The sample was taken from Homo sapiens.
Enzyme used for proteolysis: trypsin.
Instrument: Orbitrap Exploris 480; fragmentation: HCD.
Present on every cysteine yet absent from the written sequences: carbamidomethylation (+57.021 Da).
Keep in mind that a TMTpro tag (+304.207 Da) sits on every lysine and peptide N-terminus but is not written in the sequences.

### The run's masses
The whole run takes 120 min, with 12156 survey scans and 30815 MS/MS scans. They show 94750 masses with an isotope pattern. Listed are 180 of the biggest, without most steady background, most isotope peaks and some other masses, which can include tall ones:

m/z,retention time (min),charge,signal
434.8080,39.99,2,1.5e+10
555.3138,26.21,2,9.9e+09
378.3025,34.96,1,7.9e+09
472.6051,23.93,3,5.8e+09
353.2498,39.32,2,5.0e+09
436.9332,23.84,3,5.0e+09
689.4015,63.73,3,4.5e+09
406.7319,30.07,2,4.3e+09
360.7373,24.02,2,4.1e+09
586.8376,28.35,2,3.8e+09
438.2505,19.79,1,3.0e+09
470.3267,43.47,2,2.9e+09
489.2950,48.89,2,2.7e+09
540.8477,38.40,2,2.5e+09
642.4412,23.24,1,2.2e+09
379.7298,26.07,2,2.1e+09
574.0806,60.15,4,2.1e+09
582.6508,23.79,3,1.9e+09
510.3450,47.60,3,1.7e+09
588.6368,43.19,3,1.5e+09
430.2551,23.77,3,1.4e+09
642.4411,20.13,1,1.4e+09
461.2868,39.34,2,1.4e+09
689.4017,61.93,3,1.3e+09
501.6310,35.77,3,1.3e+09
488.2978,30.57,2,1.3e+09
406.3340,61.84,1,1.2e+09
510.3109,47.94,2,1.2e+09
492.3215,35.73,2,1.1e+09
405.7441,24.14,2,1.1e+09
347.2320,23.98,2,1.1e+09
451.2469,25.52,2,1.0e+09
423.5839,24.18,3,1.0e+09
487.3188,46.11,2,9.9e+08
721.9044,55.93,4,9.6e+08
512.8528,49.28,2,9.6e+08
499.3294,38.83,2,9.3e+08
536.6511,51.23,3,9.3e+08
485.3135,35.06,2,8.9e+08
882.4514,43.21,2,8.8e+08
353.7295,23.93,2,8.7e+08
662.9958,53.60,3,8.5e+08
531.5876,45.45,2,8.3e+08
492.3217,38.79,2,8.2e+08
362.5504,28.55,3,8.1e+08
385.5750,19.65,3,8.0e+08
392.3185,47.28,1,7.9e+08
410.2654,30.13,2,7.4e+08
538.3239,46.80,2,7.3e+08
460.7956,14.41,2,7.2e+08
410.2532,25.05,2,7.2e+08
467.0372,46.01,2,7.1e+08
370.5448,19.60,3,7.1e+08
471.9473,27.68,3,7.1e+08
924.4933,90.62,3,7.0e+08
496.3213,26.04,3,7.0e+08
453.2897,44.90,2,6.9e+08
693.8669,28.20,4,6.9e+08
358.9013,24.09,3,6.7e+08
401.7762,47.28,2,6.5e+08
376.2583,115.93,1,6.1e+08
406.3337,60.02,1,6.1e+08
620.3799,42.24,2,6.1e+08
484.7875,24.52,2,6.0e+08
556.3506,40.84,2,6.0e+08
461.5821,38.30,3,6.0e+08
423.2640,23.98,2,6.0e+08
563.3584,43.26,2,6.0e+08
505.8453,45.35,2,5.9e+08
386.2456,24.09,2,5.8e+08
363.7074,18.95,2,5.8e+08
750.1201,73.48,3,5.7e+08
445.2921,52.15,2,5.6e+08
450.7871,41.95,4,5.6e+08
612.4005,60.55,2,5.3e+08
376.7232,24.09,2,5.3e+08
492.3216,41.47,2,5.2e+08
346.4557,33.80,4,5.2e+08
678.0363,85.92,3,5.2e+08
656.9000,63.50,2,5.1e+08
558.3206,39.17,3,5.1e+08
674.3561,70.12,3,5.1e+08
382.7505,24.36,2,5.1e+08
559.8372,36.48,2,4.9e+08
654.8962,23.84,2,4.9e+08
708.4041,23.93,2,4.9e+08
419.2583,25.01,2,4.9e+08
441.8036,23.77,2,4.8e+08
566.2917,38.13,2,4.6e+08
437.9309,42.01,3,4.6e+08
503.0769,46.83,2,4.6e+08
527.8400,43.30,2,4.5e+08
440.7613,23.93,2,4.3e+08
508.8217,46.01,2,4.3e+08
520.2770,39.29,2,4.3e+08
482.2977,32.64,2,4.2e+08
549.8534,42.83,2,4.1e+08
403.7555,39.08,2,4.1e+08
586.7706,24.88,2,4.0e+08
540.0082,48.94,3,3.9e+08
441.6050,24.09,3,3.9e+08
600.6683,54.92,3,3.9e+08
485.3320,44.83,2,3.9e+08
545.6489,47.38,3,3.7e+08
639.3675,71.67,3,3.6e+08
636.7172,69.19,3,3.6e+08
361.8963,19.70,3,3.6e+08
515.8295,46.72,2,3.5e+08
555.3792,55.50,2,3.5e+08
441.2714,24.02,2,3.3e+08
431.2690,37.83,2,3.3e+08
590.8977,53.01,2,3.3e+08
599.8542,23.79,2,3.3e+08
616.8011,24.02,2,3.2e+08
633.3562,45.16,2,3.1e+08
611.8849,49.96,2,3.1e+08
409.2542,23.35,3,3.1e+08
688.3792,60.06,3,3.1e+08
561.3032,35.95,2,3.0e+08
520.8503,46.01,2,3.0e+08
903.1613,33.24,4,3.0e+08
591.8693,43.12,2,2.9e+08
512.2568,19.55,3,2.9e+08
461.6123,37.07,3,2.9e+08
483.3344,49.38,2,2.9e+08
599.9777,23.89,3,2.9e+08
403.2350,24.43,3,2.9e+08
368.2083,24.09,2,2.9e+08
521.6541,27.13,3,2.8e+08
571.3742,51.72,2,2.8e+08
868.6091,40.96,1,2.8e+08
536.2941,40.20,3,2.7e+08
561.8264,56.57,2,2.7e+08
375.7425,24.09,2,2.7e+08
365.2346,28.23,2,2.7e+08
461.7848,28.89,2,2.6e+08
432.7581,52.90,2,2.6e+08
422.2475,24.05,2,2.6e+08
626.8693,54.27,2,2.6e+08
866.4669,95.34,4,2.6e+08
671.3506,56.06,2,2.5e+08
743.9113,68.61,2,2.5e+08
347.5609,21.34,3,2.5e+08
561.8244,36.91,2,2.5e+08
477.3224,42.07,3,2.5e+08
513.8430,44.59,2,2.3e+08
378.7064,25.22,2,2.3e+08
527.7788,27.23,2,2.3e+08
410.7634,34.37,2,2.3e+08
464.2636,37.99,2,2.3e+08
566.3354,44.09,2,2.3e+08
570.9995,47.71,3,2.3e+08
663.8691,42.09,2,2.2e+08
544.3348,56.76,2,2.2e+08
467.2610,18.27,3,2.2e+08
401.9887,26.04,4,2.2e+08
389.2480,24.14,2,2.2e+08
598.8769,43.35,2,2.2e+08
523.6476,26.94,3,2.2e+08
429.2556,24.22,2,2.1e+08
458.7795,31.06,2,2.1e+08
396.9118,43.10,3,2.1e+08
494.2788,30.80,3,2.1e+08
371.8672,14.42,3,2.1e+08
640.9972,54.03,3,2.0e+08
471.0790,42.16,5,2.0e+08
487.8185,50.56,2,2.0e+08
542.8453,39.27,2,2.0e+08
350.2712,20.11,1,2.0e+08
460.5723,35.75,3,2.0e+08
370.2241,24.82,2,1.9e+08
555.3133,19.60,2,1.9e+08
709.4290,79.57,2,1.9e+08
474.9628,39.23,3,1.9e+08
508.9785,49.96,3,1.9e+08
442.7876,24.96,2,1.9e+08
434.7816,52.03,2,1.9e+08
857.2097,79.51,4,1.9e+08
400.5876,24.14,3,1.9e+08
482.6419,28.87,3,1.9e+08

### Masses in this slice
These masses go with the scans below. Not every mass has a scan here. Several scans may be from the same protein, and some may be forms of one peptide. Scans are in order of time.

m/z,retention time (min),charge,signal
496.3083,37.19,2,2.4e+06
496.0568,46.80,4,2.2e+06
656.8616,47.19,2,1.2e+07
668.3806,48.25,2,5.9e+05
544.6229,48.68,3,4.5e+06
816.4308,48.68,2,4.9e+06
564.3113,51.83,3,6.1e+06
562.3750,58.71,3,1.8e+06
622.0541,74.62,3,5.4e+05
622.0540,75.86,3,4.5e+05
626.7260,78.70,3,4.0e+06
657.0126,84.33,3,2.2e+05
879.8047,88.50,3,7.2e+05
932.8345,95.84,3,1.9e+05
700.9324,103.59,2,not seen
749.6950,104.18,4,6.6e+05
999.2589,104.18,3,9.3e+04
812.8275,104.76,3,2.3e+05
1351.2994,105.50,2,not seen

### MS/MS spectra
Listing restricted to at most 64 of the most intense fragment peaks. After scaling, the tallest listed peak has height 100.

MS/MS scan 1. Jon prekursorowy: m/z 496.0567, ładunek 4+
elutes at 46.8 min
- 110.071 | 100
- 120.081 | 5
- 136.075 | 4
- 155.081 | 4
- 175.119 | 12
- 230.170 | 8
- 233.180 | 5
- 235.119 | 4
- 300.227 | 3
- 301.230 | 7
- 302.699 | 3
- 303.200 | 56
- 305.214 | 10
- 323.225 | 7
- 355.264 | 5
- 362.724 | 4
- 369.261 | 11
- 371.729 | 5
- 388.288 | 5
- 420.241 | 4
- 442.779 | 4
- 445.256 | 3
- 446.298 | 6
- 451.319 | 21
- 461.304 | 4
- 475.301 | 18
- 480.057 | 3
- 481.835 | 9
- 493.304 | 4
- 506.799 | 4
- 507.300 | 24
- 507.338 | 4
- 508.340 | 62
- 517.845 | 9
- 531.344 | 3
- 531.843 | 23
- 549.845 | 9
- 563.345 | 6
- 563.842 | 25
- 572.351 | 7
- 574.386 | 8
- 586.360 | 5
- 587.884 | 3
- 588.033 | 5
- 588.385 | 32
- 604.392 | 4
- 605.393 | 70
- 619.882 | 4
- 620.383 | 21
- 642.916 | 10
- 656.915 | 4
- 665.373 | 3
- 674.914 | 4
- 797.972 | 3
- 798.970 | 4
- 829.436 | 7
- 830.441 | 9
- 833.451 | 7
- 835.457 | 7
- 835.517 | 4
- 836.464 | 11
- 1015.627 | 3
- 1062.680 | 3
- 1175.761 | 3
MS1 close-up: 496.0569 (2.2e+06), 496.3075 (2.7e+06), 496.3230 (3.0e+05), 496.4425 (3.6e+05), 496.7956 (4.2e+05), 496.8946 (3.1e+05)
Possible peptides: {"KM(ox)EILHPGK": "99%"}
From: Complement component C6 (C6, P13671)
Interpreted peaks:
110.07  H immonium
155.08  PG internal
235.12  HP internal
303.20  y3²⁺
305.21  tag ion
369.26  b1²⁺
371.73  y4²⁺
442.78  b2²⁺
451.32  y1
480.06  precursor-CH4SO⁴⁺
507.30  b3²⁺
508.34  y2
563.84  b4²⁺
605.39  y3
620.38  b5²⁺
1062.68  b4-CH4SO
1175.76  b5-CH4SO

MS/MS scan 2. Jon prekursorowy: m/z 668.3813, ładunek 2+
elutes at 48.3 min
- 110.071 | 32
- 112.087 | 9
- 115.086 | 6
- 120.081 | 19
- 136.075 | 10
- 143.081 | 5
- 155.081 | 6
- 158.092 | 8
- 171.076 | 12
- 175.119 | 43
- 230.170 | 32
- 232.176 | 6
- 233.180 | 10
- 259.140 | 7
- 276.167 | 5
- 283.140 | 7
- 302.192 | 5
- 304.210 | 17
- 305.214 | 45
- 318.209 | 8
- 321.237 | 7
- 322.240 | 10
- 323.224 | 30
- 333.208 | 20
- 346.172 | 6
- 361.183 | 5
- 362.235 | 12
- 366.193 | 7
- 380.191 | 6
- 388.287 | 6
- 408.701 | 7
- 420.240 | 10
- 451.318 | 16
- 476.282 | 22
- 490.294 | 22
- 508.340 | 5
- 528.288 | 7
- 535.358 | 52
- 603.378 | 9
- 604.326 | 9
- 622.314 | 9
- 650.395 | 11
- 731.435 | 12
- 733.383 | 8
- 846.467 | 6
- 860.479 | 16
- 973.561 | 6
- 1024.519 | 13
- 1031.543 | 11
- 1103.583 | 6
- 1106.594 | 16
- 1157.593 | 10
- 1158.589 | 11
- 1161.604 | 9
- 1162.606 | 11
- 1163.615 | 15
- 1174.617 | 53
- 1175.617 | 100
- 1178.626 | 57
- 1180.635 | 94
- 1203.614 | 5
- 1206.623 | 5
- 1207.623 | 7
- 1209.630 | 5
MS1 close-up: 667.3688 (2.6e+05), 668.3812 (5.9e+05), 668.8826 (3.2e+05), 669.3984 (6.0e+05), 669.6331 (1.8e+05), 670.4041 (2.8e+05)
Possible peptides: {"GQLQELSTR": "99%"}
From: Microtubule-actin cross-linking factor 1, isoforms 1/2/3/4/5 (MACF1, Q9UPN3)
Interpreted peaks:
112.09  R-NH3 immonium
158.09  y1-NH3
175.12  y1
259.14  y2-NH3
276.17  y2
305.21  tag ion
346.17  y3-NH3
362.24  b1
476.28  y4
490.29  b2
603.38  b3
731.44  b4
733.38  y6
846.47  y7
860.48  b5
973.56  b6

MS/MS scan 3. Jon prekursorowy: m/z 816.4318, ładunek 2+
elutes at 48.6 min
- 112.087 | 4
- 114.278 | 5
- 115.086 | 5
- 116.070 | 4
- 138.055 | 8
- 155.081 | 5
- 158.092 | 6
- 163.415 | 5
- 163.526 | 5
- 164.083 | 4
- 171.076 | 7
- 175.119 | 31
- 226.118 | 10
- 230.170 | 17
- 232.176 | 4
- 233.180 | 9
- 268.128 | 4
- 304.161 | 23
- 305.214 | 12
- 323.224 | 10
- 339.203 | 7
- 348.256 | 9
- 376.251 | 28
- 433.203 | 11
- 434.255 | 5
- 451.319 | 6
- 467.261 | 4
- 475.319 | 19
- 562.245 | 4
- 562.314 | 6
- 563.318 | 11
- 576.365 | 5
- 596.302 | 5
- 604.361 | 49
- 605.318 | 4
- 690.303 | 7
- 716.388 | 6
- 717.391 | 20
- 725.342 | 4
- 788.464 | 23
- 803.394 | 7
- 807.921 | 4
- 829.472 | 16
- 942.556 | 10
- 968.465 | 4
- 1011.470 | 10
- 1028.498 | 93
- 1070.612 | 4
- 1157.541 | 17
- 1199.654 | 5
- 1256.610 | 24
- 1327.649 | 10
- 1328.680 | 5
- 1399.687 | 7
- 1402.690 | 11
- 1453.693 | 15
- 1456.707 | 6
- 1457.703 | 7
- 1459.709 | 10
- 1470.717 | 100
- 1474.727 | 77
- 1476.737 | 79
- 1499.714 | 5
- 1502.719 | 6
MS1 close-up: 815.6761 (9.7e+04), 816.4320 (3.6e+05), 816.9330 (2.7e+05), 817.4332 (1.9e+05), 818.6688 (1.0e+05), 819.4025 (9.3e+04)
Possible peptides: {"AVEPQLQEEER": "99%"}
From: Phospholipid transfer protein (PLTP, P55058)
Interpreted peaks:
112.09  R-NH3 immonium
158.09  y1-NH3
175.12  y1
226.12  PQ internal
304.16  y2
305.21  tag ion
339.20  PQL internal
348.26  a1
376.25  b1
433.20  y3
467.26  PQLQ internal
475.32  b2
562.25  y4
576.37  a3
596.30  PQLQE internal
604.36  b3
690.30  y5
725.34  PQLQEE internal
803.39  y6
807.92  precursor-NH3²⁺
829.47  b5
942.56  b6
1011.47  y8-NH3
1028.50  y8
1070.61  b7
1157.54  y9
1199.65  b8
1256.61  y10

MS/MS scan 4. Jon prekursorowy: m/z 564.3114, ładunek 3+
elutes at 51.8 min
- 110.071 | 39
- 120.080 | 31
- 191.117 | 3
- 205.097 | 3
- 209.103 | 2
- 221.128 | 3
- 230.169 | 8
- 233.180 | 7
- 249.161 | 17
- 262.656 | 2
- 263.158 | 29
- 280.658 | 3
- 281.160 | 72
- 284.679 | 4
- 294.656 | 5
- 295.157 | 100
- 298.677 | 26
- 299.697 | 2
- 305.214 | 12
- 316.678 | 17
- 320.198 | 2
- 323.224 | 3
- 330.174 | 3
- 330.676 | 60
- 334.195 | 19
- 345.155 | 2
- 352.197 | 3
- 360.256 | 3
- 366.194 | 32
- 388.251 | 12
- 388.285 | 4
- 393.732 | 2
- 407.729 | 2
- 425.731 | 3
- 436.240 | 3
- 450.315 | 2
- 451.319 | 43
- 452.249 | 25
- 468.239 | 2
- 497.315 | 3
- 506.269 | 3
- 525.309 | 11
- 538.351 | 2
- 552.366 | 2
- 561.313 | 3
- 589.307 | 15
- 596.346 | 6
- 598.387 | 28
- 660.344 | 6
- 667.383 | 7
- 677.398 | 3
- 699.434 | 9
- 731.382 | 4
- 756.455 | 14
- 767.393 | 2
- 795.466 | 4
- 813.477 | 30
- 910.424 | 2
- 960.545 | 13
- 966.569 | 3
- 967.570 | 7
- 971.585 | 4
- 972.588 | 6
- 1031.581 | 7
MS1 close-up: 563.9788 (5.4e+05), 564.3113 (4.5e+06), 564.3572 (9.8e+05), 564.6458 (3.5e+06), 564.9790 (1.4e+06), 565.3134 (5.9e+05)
Possible peptides: {"M(ox)HAAFGGTFK": "99%"}
From: Phospholipid transfer protein (PLTP, P55058)
Interpreted peaks:
110.07  H immonium
120.08  F immonium
205.10  FG internal
209.10  HA internal
295.16  b2²⁺
299.70  y2²⁺
305.21  tag ion
330.68  b3²⁺
366.19  b4²⁺
451.32  y1
452.25  b1
468.24  b6²⁺
525.31  b2-CH4SO
561.31  a2
589.31  b2
596.35  b3-CH4SO
598.39  y2
660.34  b3
667.38  b4-CH4SO
699.43  y3
731.38  b4
756.46  y4
795.47  y5-H2O
813.48  y5
960.55  y6
1031.58  y7

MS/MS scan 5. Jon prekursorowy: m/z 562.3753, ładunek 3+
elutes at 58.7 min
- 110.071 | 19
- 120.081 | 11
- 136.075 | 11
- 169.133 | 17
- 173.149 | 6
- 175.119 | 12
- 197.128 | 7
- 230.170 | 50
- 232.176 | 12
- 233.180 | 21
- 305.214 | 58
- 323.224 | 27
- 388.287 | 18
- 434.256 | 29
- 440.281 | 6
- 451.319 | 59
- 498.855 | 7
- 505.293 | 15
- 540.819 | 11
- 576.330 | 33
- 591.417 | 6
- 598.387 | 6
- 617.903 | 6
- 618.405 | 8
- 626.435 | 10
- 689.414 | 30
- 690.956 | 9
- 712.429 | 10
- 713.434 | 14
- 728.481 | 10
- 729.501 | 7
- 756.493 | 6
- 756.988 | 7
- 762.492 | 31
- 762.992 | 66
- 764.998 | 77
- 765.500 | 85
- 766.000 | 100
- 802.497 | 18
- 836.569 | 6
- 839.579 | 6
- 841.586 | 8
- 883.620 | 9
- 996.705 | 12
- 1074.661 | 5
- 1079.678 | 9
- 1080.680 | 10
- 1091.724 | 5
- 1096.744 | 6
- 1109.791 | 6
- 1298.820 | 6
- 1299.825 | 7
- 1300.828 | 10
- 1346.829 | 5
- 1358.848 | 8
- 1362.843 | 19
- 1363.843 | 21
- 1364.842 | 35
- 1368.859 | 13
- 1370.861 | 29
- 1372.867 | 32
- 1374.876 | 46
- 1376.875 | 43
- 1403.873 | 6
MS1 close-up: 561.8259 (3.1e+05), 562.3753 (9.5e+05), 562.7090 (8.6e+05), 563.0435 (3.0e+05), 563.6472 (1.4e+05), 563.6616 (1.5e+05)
Possible peptides: {"EAAILKK": "70%", "EAALLKK": "30%"}
Leucine and isoleucine cannot be told apart here.
From: Protein Niban 1 (NIBAN1, Q9BZQ8) (or a close relative)
Interpreted peaks for the first candidate:
305.21  tag ion
434.26  b1
451.32  y1
498.86  y3²⁺
505.29  b2
576.33  b3
617.90  b6²⁺
618.41  b6²⁺ M+1
626.44  y6²⁺
689.41  b4
802.50  b5
883.62  y2
996.71  y3
1109.79  y4

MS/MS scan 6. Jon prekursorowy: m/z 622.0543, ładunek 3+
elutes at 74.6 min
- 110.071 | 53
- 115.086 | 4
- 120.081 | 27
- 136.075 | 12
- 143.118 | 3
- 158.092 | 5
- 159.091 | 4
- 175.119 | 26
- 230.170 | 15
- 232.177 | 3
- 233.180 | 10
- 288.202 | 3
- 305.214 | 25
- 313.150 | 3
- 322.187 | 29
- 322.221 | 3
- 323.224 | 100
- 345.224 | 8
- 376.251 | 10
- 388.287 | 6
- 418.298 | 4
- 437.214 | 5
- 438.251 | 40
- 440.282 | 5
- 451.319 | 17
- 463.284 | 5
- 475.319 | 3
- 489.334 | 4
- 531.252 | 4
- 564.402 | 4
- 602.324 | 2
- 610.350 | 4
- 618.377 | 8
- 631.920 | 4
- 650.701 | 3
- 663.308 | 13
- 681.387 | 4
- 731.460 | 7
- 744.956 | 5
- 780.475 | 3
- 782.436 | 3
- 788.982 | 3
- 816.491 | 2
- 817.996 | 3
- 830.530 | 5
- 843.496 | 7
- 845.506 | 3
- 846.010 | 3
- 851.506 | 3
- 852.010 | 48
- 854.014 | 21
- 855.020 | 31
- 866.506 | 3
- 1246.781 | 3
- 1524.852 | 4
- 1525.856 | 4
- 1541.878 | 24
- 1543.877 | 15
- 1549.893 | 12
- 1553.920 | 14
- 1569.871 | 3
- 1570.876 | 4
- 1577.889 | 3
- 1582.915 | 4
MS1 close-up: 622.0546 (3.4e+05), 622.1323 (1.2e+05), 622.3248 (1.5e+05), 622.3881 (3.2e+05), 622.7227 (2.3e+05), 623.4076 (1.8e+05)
Possible peptides: {"ALELVKQEGLR": "90%"}
From: Phospholipid transfer protein (PLTP, P55058)
Interpreted peaks:
158.09  y1-NH3
175.12  y1
288.20  y2
305.21  tag ion
345.22  y3
376.25  b1
489.33  b2
602.32  y5
618.38  b3
631.92  b6²⁺
731.46  b4
744.96  y10²⁺
788.98  b9²⁺
830.53  b5
1246.78  y8

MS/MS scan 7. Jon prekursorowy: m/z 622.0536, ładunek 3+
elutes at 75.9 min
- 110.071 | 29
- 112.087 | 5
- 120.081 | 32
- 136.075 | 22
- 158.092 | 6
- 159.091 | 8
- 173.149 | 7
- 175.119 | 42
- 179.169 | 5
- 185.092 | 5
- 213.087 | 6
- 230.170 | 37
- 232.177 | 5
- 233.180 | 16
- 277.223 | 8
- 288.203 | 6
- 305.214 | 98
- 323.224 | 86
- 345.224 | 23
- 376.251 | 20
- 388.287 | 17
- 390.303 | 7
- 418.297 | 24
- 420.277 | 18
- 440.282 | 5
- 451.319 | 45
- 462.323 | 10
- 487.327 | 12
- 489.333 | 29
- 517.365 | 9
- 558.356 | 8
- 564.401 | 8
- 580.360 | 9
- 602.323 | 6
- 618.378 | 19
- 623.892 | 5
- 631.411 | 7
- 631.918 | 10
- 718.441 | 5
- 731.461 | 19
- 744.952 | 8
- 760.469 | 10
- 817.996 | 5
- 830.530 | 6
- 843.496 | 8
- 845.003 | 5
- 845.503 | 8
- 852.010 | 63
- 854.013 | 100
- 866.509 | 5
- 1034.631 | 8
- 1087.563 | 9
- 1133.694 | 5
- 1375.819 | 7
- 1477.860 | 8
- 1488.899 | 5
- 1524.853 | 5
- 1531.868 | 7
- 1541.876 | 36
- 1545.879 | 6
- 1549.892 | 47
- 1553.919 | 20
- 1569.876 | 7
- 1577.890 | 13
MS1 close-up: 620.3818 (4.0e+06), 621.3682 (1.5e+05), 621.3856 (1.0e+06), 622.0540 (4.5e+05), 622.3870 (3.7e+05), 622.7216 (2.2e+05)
The same precursor as scan 6. Shared peaks include scan 6's b4, b5, b6²⁺, y1, y2, y3, y5 and y10²⁺.
Possible peptides: {"ALELVKQEGLR": "99%"}
From: Phospholipid transfer protein (PLTP, P55058)
Interpreted peaks:
112.09  R-NH3 immonium
158.09  y1-NH3
175.12  y1
288.20  y2
305.21  tag ion
345.22  y3
376.25  b1
489.33  b2
602.32  y5
618.38  b3
623.89  y8²⁺
631.92  b6²⁺
731.46  b4
744.95  y10²⁺
760.47  b8²⁺
830.53  b5
1034.63  y6
1133.69  y7
1375.82  y9
1488.90  y10

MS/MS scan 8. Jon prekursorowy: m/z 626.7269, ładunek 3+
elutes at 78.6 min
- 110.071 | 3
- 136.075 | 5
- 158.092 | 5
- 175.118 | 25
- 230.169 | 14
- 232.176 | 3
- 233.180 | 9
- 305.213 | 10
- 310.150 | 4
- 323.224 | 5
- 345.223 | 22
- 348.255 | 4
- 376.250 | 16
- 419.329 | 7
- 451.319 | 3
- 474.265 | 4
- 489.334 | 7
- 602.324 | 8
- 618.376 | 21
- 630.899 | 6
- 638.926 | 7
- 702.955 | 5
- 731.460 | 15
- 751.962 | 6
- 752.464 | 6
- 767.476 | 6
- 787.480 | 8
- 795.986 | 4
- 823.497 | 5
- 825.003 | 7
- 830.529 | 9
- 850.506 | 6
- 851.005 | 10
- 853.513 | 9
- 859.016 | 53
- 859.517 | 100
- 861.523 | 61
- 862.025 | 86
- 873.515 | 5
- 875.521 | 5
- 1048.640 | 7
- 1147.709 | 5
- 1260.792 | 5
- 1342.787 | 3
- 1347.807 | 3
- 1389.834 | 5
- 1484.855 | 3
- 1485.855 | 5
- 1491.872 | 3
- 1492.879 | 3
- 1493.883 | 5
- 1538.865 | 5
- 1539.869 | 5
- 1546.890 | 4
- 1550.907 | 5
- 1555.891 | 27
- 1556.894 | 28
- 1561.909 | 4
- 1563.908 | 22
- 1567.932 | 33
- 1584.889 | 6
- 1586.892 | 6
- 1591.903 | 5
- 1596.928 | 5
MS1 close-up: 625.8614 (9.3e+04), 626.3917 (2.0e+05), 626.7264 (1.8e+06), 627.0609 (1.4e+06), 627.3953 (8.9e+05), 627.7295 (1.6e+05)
Possible peptides: unidentified

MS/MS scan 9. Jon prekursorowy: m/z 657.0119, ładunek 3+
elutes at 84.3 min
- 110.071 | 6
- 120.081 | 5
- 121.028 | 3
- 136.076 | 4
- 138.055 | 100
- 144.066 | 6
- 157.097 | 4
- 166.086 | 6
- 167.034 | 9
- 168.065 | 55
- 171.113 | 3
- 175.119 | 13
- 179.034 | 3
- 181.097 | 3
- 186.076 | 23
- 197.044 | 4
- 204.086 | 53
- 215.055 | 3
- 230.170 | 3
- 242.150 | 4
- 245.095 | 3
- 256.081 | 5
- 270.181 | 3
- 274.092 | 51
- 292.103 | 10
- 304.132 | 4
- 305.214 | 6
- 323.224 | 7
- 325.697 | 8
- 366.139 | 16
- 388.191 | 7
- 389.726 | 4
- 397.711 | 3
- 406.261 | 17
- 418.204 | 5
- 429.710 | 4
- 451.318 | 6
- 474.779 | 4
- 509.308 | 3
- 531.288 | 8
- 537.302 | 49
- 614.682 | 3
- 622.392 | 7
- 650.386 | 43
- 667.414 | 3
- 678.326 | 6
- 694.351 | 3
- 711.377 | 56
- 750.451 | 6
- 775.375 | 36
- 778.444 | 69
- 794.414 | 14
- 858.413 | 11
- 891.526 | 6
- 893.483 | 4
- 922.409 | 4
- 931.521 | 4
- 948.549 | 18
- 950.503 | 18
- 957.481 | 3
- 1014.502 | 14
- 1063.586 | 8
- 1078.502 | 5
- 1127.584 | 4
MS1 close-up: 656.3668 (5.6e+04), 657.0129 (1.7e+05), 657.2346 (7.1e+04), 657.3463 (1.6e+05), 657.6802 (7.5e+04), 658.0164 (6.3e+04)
Possible peptides: {"TMLQIGVM(ox)PM(ox)LNER": "99%"}
From: Phospholipid transfer protein (PLTP, P55058)
Interpreted peaks:
175.12  y1
270.18  IGV internal
304.13  GVM(ox) internal
305.21  tag ion
388.19  y6²⁺
406.26  b1
418.20  y3
509.31  a2
531.29  y4
537.30  b2
622.39  a3
650.39  b3
678.33  y5
711.38  y6-CH4SO
750.45  a4
775.38  y6
778.44  b4
858.41  y7-CH4SO
891.53  b5
922.41  y7
931.52  b6-NH3
948.55  b6
957.48  y8-CH4SO
1014.50  y9-CH4SO
1078.50  y9
1127.58  y10-CH4SO

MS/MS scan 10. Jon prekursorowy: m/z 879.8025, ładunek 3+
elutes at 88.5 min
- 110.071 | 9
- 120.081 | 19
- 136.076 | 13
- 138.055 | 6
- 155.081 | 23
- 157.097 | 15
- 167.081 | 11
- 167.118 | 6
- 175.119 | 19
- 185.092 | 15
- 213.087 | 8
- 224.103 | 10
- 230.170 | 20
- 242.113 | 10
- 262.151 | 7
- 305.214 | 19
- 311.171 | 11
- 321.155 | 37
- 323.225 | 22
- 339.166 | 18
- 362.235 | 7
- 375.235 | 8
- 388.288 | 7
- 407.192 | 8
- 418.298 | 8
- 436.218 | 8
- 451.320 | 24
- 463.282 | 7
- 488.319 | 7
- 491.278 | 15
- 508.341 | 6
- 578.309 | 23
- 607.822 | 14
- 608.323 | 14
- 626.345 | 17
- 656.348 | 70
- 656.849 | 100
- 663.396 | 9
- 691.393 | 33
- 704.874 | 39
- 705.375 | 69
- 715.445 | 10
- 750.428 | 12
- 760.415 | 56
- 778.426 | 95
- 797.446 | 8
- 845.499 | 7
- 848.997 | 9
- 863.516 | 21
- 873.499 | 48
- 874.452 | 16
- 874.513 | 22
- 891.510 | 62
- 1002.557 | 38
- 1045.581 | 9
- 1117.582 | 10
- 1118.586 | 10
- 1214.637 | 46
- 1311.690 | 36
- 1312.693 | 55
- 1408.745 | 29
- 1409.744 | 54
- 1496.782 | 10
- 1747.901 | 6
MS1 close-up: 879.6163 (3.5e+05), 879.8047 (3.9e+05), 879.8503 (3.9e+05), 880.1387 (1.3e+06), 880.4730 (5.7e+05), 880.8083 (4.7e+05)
Possible peptides: {"GESLSLPGPSPPPDGTEQVIISR": "99%"}
From: Protein Niban 1 (NIBAN1, Q9BZQ8)
Interpreted peaks:
155.08  PG internal
157.10  PS-CO internal
167.08  PS-H2O internal
175.12  y1
185.09  PS internal
213.09  PD internal
224.10  GPS-H2O internal
242.11  GPS internal
262.15  y2
305.21  tag ion
339.17  PGPS internal
362.24  b1
375.24  y3
407.19  PPPD internal
436.22  PGPSP internal
463.28  a2
488.32  y4
491.28  b2
578.31  b3
607.82  y11²⁺
608.32  y11²⁺ M+1
656.35  y12²⁺
656.85  y12²⁺ M+1
663.40  a4
691.39  b4
704.87  y13²⁺
715.45  y6
750.43  a5
760.42  b5-H2O
778.43  b5
863.52  a6
873.50  b6-H2O
891.51  b6
1002.56  y9
1045.58  b8
1117.58  y10
1118.59  y10 M+1
1214.64  y11
1311.69  y12
1312.69  y12 M+1
1408.75  y13

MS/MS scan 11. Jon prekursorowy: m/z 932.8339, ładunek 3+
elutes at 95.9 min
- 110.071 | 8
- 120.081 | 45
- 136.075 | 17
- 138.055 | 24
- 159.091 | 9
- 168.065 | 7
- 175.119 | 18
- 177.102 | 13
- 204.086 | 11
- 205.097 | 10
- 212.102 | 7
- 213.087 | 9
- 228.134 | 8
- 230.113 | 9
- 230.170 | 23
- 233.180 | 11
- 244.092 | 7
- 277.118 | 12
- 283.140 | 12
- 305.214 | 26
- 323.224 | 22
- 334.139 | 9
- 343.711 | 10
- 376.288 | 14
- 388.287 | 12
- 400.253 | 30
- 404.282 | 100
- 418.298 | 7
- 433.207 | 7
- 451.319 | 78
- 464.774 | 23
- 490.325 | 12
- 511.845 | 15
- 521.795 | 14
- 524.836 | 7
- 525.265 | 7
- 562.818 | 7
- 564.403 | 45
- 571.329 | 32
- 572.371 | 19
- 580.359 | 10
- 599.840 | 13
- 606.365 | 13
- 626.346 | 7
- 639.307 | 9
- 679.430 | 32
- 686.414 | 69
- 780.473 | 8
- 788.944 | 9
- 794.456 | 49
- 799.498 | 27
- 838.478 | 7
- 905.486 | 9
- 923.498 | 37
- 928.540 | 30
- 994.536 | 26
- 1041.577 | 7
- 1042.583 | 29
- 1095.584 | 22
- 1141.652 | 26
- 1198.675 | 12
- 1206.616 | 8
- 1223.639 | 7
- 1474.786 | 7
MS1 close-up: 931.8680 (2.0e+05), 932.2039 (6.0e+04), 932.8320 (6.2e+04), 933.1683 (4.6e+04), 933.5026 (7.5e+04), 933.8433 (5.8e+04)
Possible peptides: {"VPANLENVGFEVQTAEDDLK": "99%"}
From: Complement component C6 (C6, P13671)
Interpreted peaks:
120.08  F immonium
177.10  GF-CO internal
205.10  GF internal
212.10  QT-H2O internal
228.13  NL internal
230.11  QT internal
244.09  EN internal
277.12  FE internal
283.14  PAN internal
305.21  tag ion
334.14  GFE internal
376.29  a1
404.28  b1
433.21  VGFE internal
451.32  y1
525.27  PANLE internal
564.40  y2
572.37  b3
639.31  PANLEN internal
679.43  y3
686.41  b4
794.46  y4
799.50  b5
905.49  y5-H2O
923.50  y5
928.54  b6
994.54  y6
1042.58  b7
1095.58  y7
1141.65  b8
1198.68  b9
1206.62  y8-NH3
1223.64  y8
1474.79  b11

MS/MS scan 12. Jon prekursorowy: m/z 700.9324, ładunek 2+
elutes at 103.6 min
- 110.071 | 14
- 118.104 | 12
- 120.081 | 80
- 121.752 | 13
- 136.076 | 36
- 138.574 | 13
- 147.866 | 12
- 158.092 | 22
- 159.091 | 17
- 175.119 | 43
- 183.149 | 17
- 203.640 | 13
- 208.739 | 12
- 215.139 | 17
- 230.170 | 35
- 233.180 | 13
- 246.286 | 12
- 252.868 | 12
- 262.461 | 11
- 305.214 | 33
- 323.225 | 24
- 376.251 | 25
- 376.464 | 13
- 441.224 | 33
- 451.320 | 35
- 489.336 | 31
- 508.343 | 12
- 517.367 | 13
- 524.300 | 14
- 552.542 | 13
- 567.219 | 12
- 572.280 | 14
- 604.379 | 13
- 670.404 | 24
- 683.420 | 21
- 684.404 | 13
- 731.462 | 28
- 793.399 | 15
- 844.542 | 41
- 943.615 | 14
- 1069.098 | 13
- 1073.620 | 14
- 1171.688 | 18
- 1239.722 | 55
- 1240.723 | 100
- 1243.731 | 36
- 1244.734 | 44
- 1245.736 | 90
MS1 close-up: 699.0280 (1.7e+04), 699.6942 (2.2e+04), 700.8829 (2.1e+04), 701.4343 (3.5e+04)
Possible peptides: {"ALLELVPWR": "85%"}
From: Microtubule-actin cross-linking factor 1, isoforms 1/2/3/4/5 (MACF1, Q9UPN3) (or a close relative)
Interpreted peaks:
158.09  y1-NH3
159.09  W immonium
175.12  y1
305.21  tag ion
376.25  b1
441.22  y3-NH3
489.34  b2
670.40  y5
731.46  b4
844.54  b5
943.62  b6

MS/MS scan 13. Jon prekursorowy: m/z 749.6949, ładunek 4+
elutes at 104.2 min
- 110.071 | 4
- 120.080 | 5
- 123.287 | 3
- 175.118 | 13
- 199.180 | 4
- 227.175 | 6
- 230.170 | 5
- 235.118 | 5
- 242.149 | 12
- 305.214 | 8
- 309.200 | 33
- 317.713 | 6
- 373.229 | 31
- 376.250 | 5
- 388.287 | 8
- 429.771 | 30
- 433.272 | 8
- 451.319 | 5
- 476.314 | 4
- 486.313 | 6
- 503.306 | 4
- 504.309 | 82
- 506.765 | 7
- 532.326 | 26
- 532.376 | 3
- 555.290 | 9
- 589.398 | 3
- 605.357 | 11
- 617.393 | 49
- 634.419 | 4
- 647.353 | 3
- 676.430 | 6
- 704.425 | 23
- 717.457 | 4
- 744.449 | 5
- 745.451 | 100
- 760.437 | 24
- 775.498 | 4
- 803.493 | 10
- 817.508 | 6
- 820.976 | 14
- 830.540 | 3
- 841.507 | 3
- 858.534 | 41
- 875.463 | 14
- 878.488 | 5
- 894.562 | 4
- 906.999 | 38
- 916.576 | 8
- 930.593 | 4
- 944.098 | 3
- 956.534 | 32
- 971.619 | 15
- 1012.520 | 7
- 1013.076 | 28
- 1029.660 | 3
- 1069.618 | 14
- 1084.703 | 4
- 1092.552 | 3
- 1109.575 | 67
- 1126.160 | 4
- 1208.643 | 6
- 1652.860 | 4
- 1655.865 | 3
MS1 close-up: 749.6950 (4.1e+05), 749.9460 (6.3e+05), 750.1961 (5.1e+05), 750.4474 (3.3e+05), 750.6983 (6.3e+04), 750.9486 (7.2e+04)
Possible peptides: {"AGALQLLLVGDKVPHDLDMLLR": "99%"}
From: Phospholipid transfer protein (PLTP, P55058)
Interpreted peaks:
110.07  H immonium
175.12  y1
199.18  LL-CO internal
227.18  LL internal
235.12  PH internal
242.15  LQ internal
305.21  tag ion
376.25  b1
433.27  b2
476.31  a3
504.31  b3
506.77  y8²⁺
532.33  y4
532.38  KV internal
555.29  y9²⁺
589.40  a4
605.36  GDK internal
617.39  b4
647.35  y5
704.43  VGDK internal
717.46  a5
745.45  b5
760.44  y6
820.98  y11²⁺
830.54  a6
841.51  b6-NH3
858.53  b6
875.46  y7
878.49  y12²⁺
894.56  b12²⁺
907.00  y13²⁺
944.10  b13²⁺
956.53  y14²⁺
971.62  b7
1012.52  y8
1013.08  y15²⁺
1069.62  y16²⁺
1084.70  b8
1092.55  y9-NH3
1109.58  y9
1126.16  y17²⁺
1208.64  y10

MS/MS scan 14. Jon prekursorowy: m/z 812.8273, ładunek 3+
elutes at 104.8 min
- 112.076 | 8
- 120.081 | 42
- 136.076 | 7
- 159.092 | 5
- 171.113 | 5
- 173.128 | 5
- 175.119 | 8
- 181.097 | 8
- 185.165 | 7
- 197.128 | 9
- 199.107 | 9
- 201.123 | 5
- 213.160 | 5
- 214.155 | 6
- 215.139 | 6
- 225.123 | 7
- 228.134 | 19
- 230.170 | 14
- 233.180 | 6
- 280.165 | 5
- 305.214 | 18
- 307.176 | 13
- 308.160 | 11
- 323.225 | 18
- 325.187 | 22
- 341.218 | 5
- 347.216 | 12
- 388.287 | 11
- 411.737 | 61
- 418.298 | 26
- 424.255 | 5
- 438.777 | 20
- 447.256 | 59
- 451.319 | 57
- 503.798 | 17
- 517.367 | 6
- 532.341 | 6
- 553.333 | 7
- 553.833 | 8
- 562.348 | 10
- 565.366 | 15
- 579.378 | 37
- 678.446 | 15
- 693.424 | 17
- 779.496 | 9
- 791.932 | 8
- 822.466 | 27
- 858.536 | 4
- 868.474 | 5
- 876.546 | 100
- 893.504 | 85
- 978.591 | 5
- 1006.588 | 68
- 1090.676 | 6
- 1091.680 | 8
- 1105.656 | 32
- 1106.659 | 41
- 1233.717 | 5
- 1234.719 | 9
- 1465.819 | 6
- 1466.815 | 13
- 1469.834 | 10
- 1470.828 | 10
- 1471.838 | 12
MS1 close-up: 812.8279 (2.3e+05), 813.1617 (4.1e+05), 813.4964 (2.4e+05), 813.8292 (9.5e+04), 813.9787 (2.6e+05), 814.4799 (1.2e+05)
Possible peptides: {"IFQEALVQITLPTVQK": "99%"}
From: Protein Niban 1 (NIBAN1, Q9BZQ8)
Interpreted peaks:
120.08  F immonium
171.11  PT-CO internal
173.13  TV-CO internal
181.10  PT-H2O internal
185.17  LV-CO internal
197.13  IT-H2O internal
199.11  PT internal
201.12  TV internal
213.16  LV internal
215.14  IT internal
228.13  VQ internal
305.21  tag ion
341.22  LVQ internal
418.30  b1
438.78  y5²⁺
451.32  y1
562.35  y2-NH3
565.37  b2
579.38  y2
678.45  y3
693.42  b3
779.50  y4
822.47  b4
858.54  y5-H2O
876.55  y5
893.50  b5
978.59  a6
1006.59  b6
1090.68  y7
1091.68  y7 M+1
1105.66  b7
1106.66  b7 M+1
1233.72  b8

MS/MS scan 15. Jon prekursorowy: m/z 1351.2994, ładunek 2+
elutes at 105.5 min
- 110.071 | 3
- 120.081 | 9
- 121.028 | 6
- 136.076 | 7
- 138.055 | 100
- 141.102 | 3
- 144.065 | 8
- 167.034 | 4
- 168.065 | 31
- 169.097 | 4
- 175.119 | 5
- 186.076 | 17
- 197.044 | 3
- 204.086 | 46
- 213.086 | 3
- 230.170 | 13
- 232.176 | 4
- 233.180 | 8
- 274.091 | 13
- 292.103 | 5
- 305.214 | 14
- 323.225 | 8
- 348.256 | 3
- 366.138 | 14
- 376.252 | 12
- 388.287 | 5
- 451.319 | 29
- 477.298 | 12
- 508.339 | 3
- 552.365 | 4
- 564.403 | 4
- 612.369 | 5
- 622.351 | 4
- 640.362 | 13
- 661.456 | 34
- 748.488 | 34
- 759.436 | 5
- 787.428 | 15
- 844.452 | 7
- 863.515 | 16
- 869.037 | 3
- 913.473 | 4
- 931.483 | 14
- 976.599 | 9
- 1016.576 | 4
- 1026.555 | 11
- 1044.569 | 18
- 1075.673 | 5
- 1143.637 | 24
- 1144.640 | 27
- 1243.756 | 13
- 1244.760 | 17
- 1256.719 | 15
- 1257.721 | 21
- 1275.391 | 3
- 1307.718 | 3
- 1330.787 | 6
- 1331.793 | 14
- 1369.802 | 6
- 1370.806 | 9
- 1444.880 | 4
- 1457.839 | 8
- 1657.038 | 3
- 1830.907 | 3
Possible peptides: {"ATYFGSIVLLSPAVIDSPLK at M+2": "99%"}
From: Phospholipid transfer protein (PLTP, P55058)
Interpreted peaks:
120.08  F immonium
136.08  Y immonium
141.10  PA-CO internal
169.10  PA internal
305.21  tag ion
348.26  a1
376.25  b1
451.32  y1
477.30  b2
564.40  y2
612.37  a3
622.35  b3-H2O
640.36  b3
661.46  y3
748.49  y4
759.44  a4
787.43  b4
844.45  b5
863.52  y5
913.47  b6-H2O
931.48  b6
976.60  y6
1016.58  a7
1026.56  b7-H2O
1044.57  b7
1075.67  y7
1143.64  b8
1144.64  b8 M+1
1243.76  y9
1244.76  y9 M+1
1256.72  b9
1257.72  b9 M+1
1330.79  y10
1331.79  y10 M+1
1369.80  b10
1370.81  b10 M+1

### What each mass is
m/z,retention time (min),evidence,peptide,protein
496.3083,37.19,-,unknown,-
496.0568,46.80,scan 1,KM(ox)EILHPGK,C6
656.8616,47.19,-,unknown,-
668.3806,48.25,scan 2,GQLQELSTR,MACF1
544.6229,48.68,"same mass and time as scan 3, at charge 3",AVEPQLQEEER,PLTP
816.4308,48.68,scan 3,AVEPQLQEEER,PLTP
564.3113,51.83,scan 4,M(ox)HAAFGGTFK,PLTP
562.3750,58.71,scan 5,EAAILKK (I or L uncertain),NIBAN1 (or a close relative)
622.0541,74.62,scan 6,ALELVKQEGLR,PLTP
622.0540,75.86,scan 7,ALELVKQEGLR,PLTP
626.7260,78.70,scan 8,unknown,-
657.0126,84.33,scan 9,TMLQIGVM(ox)PM(ox)LNER,PLTP
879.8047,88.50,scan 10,GESLSLPGPSPPPDGTEQVIISR,NIBAN1
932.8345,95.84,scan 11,VPANLENVGFEVQTAEDDLK,C6
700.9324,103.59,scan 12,ALLELVPWR,MACF1 (or a close relative)
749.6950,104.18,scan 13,AGALQLLLVGDKVPHDLDMLLR,PLTP
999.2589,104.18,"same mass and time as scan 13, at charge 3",AGALQLLLVGDKVPHDLDMLLR,PLTP
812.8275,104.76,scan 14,IFQEALVQITLPTVQK,NIBAN1
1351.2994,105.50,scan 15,ATYFGSIVLLSPAVIDSPLK at M+2,PLTP

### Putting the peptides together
- Scans 1 and 11: 2 peptides of Complement component C6 (C6, P13671). These scans cover residues 232-251 and 923-931 of its 934 residues.
- Scans 2 and 12: 2 peptides of Microtubule-actin cross-linking factor 1, isoforms 1/2/3/4/5 (MACF1, Q9UPN3). These scans cover residues 5628-5636 and 6741-6749 of its 7388 residues. 1 of the peptides could also come from a close relative.
- Scans 3, 4, 6, 7, 9, 13 and 15: 6 peptides of Phospholipid transfer protein (PLTP, P55058). These scans cover residues 30-40, 153-162, 252-262, 283-324 and 416-429 of its 493 residues.
- Scans 5, 10 and 14: 3 peptides of Protein Niban 1 (NIBAN1, Q9BZQ8). These scans cover residues 495-510, 559-565 and 637-659 of its 928 residues. 1 of the peptides could also come from a close relative.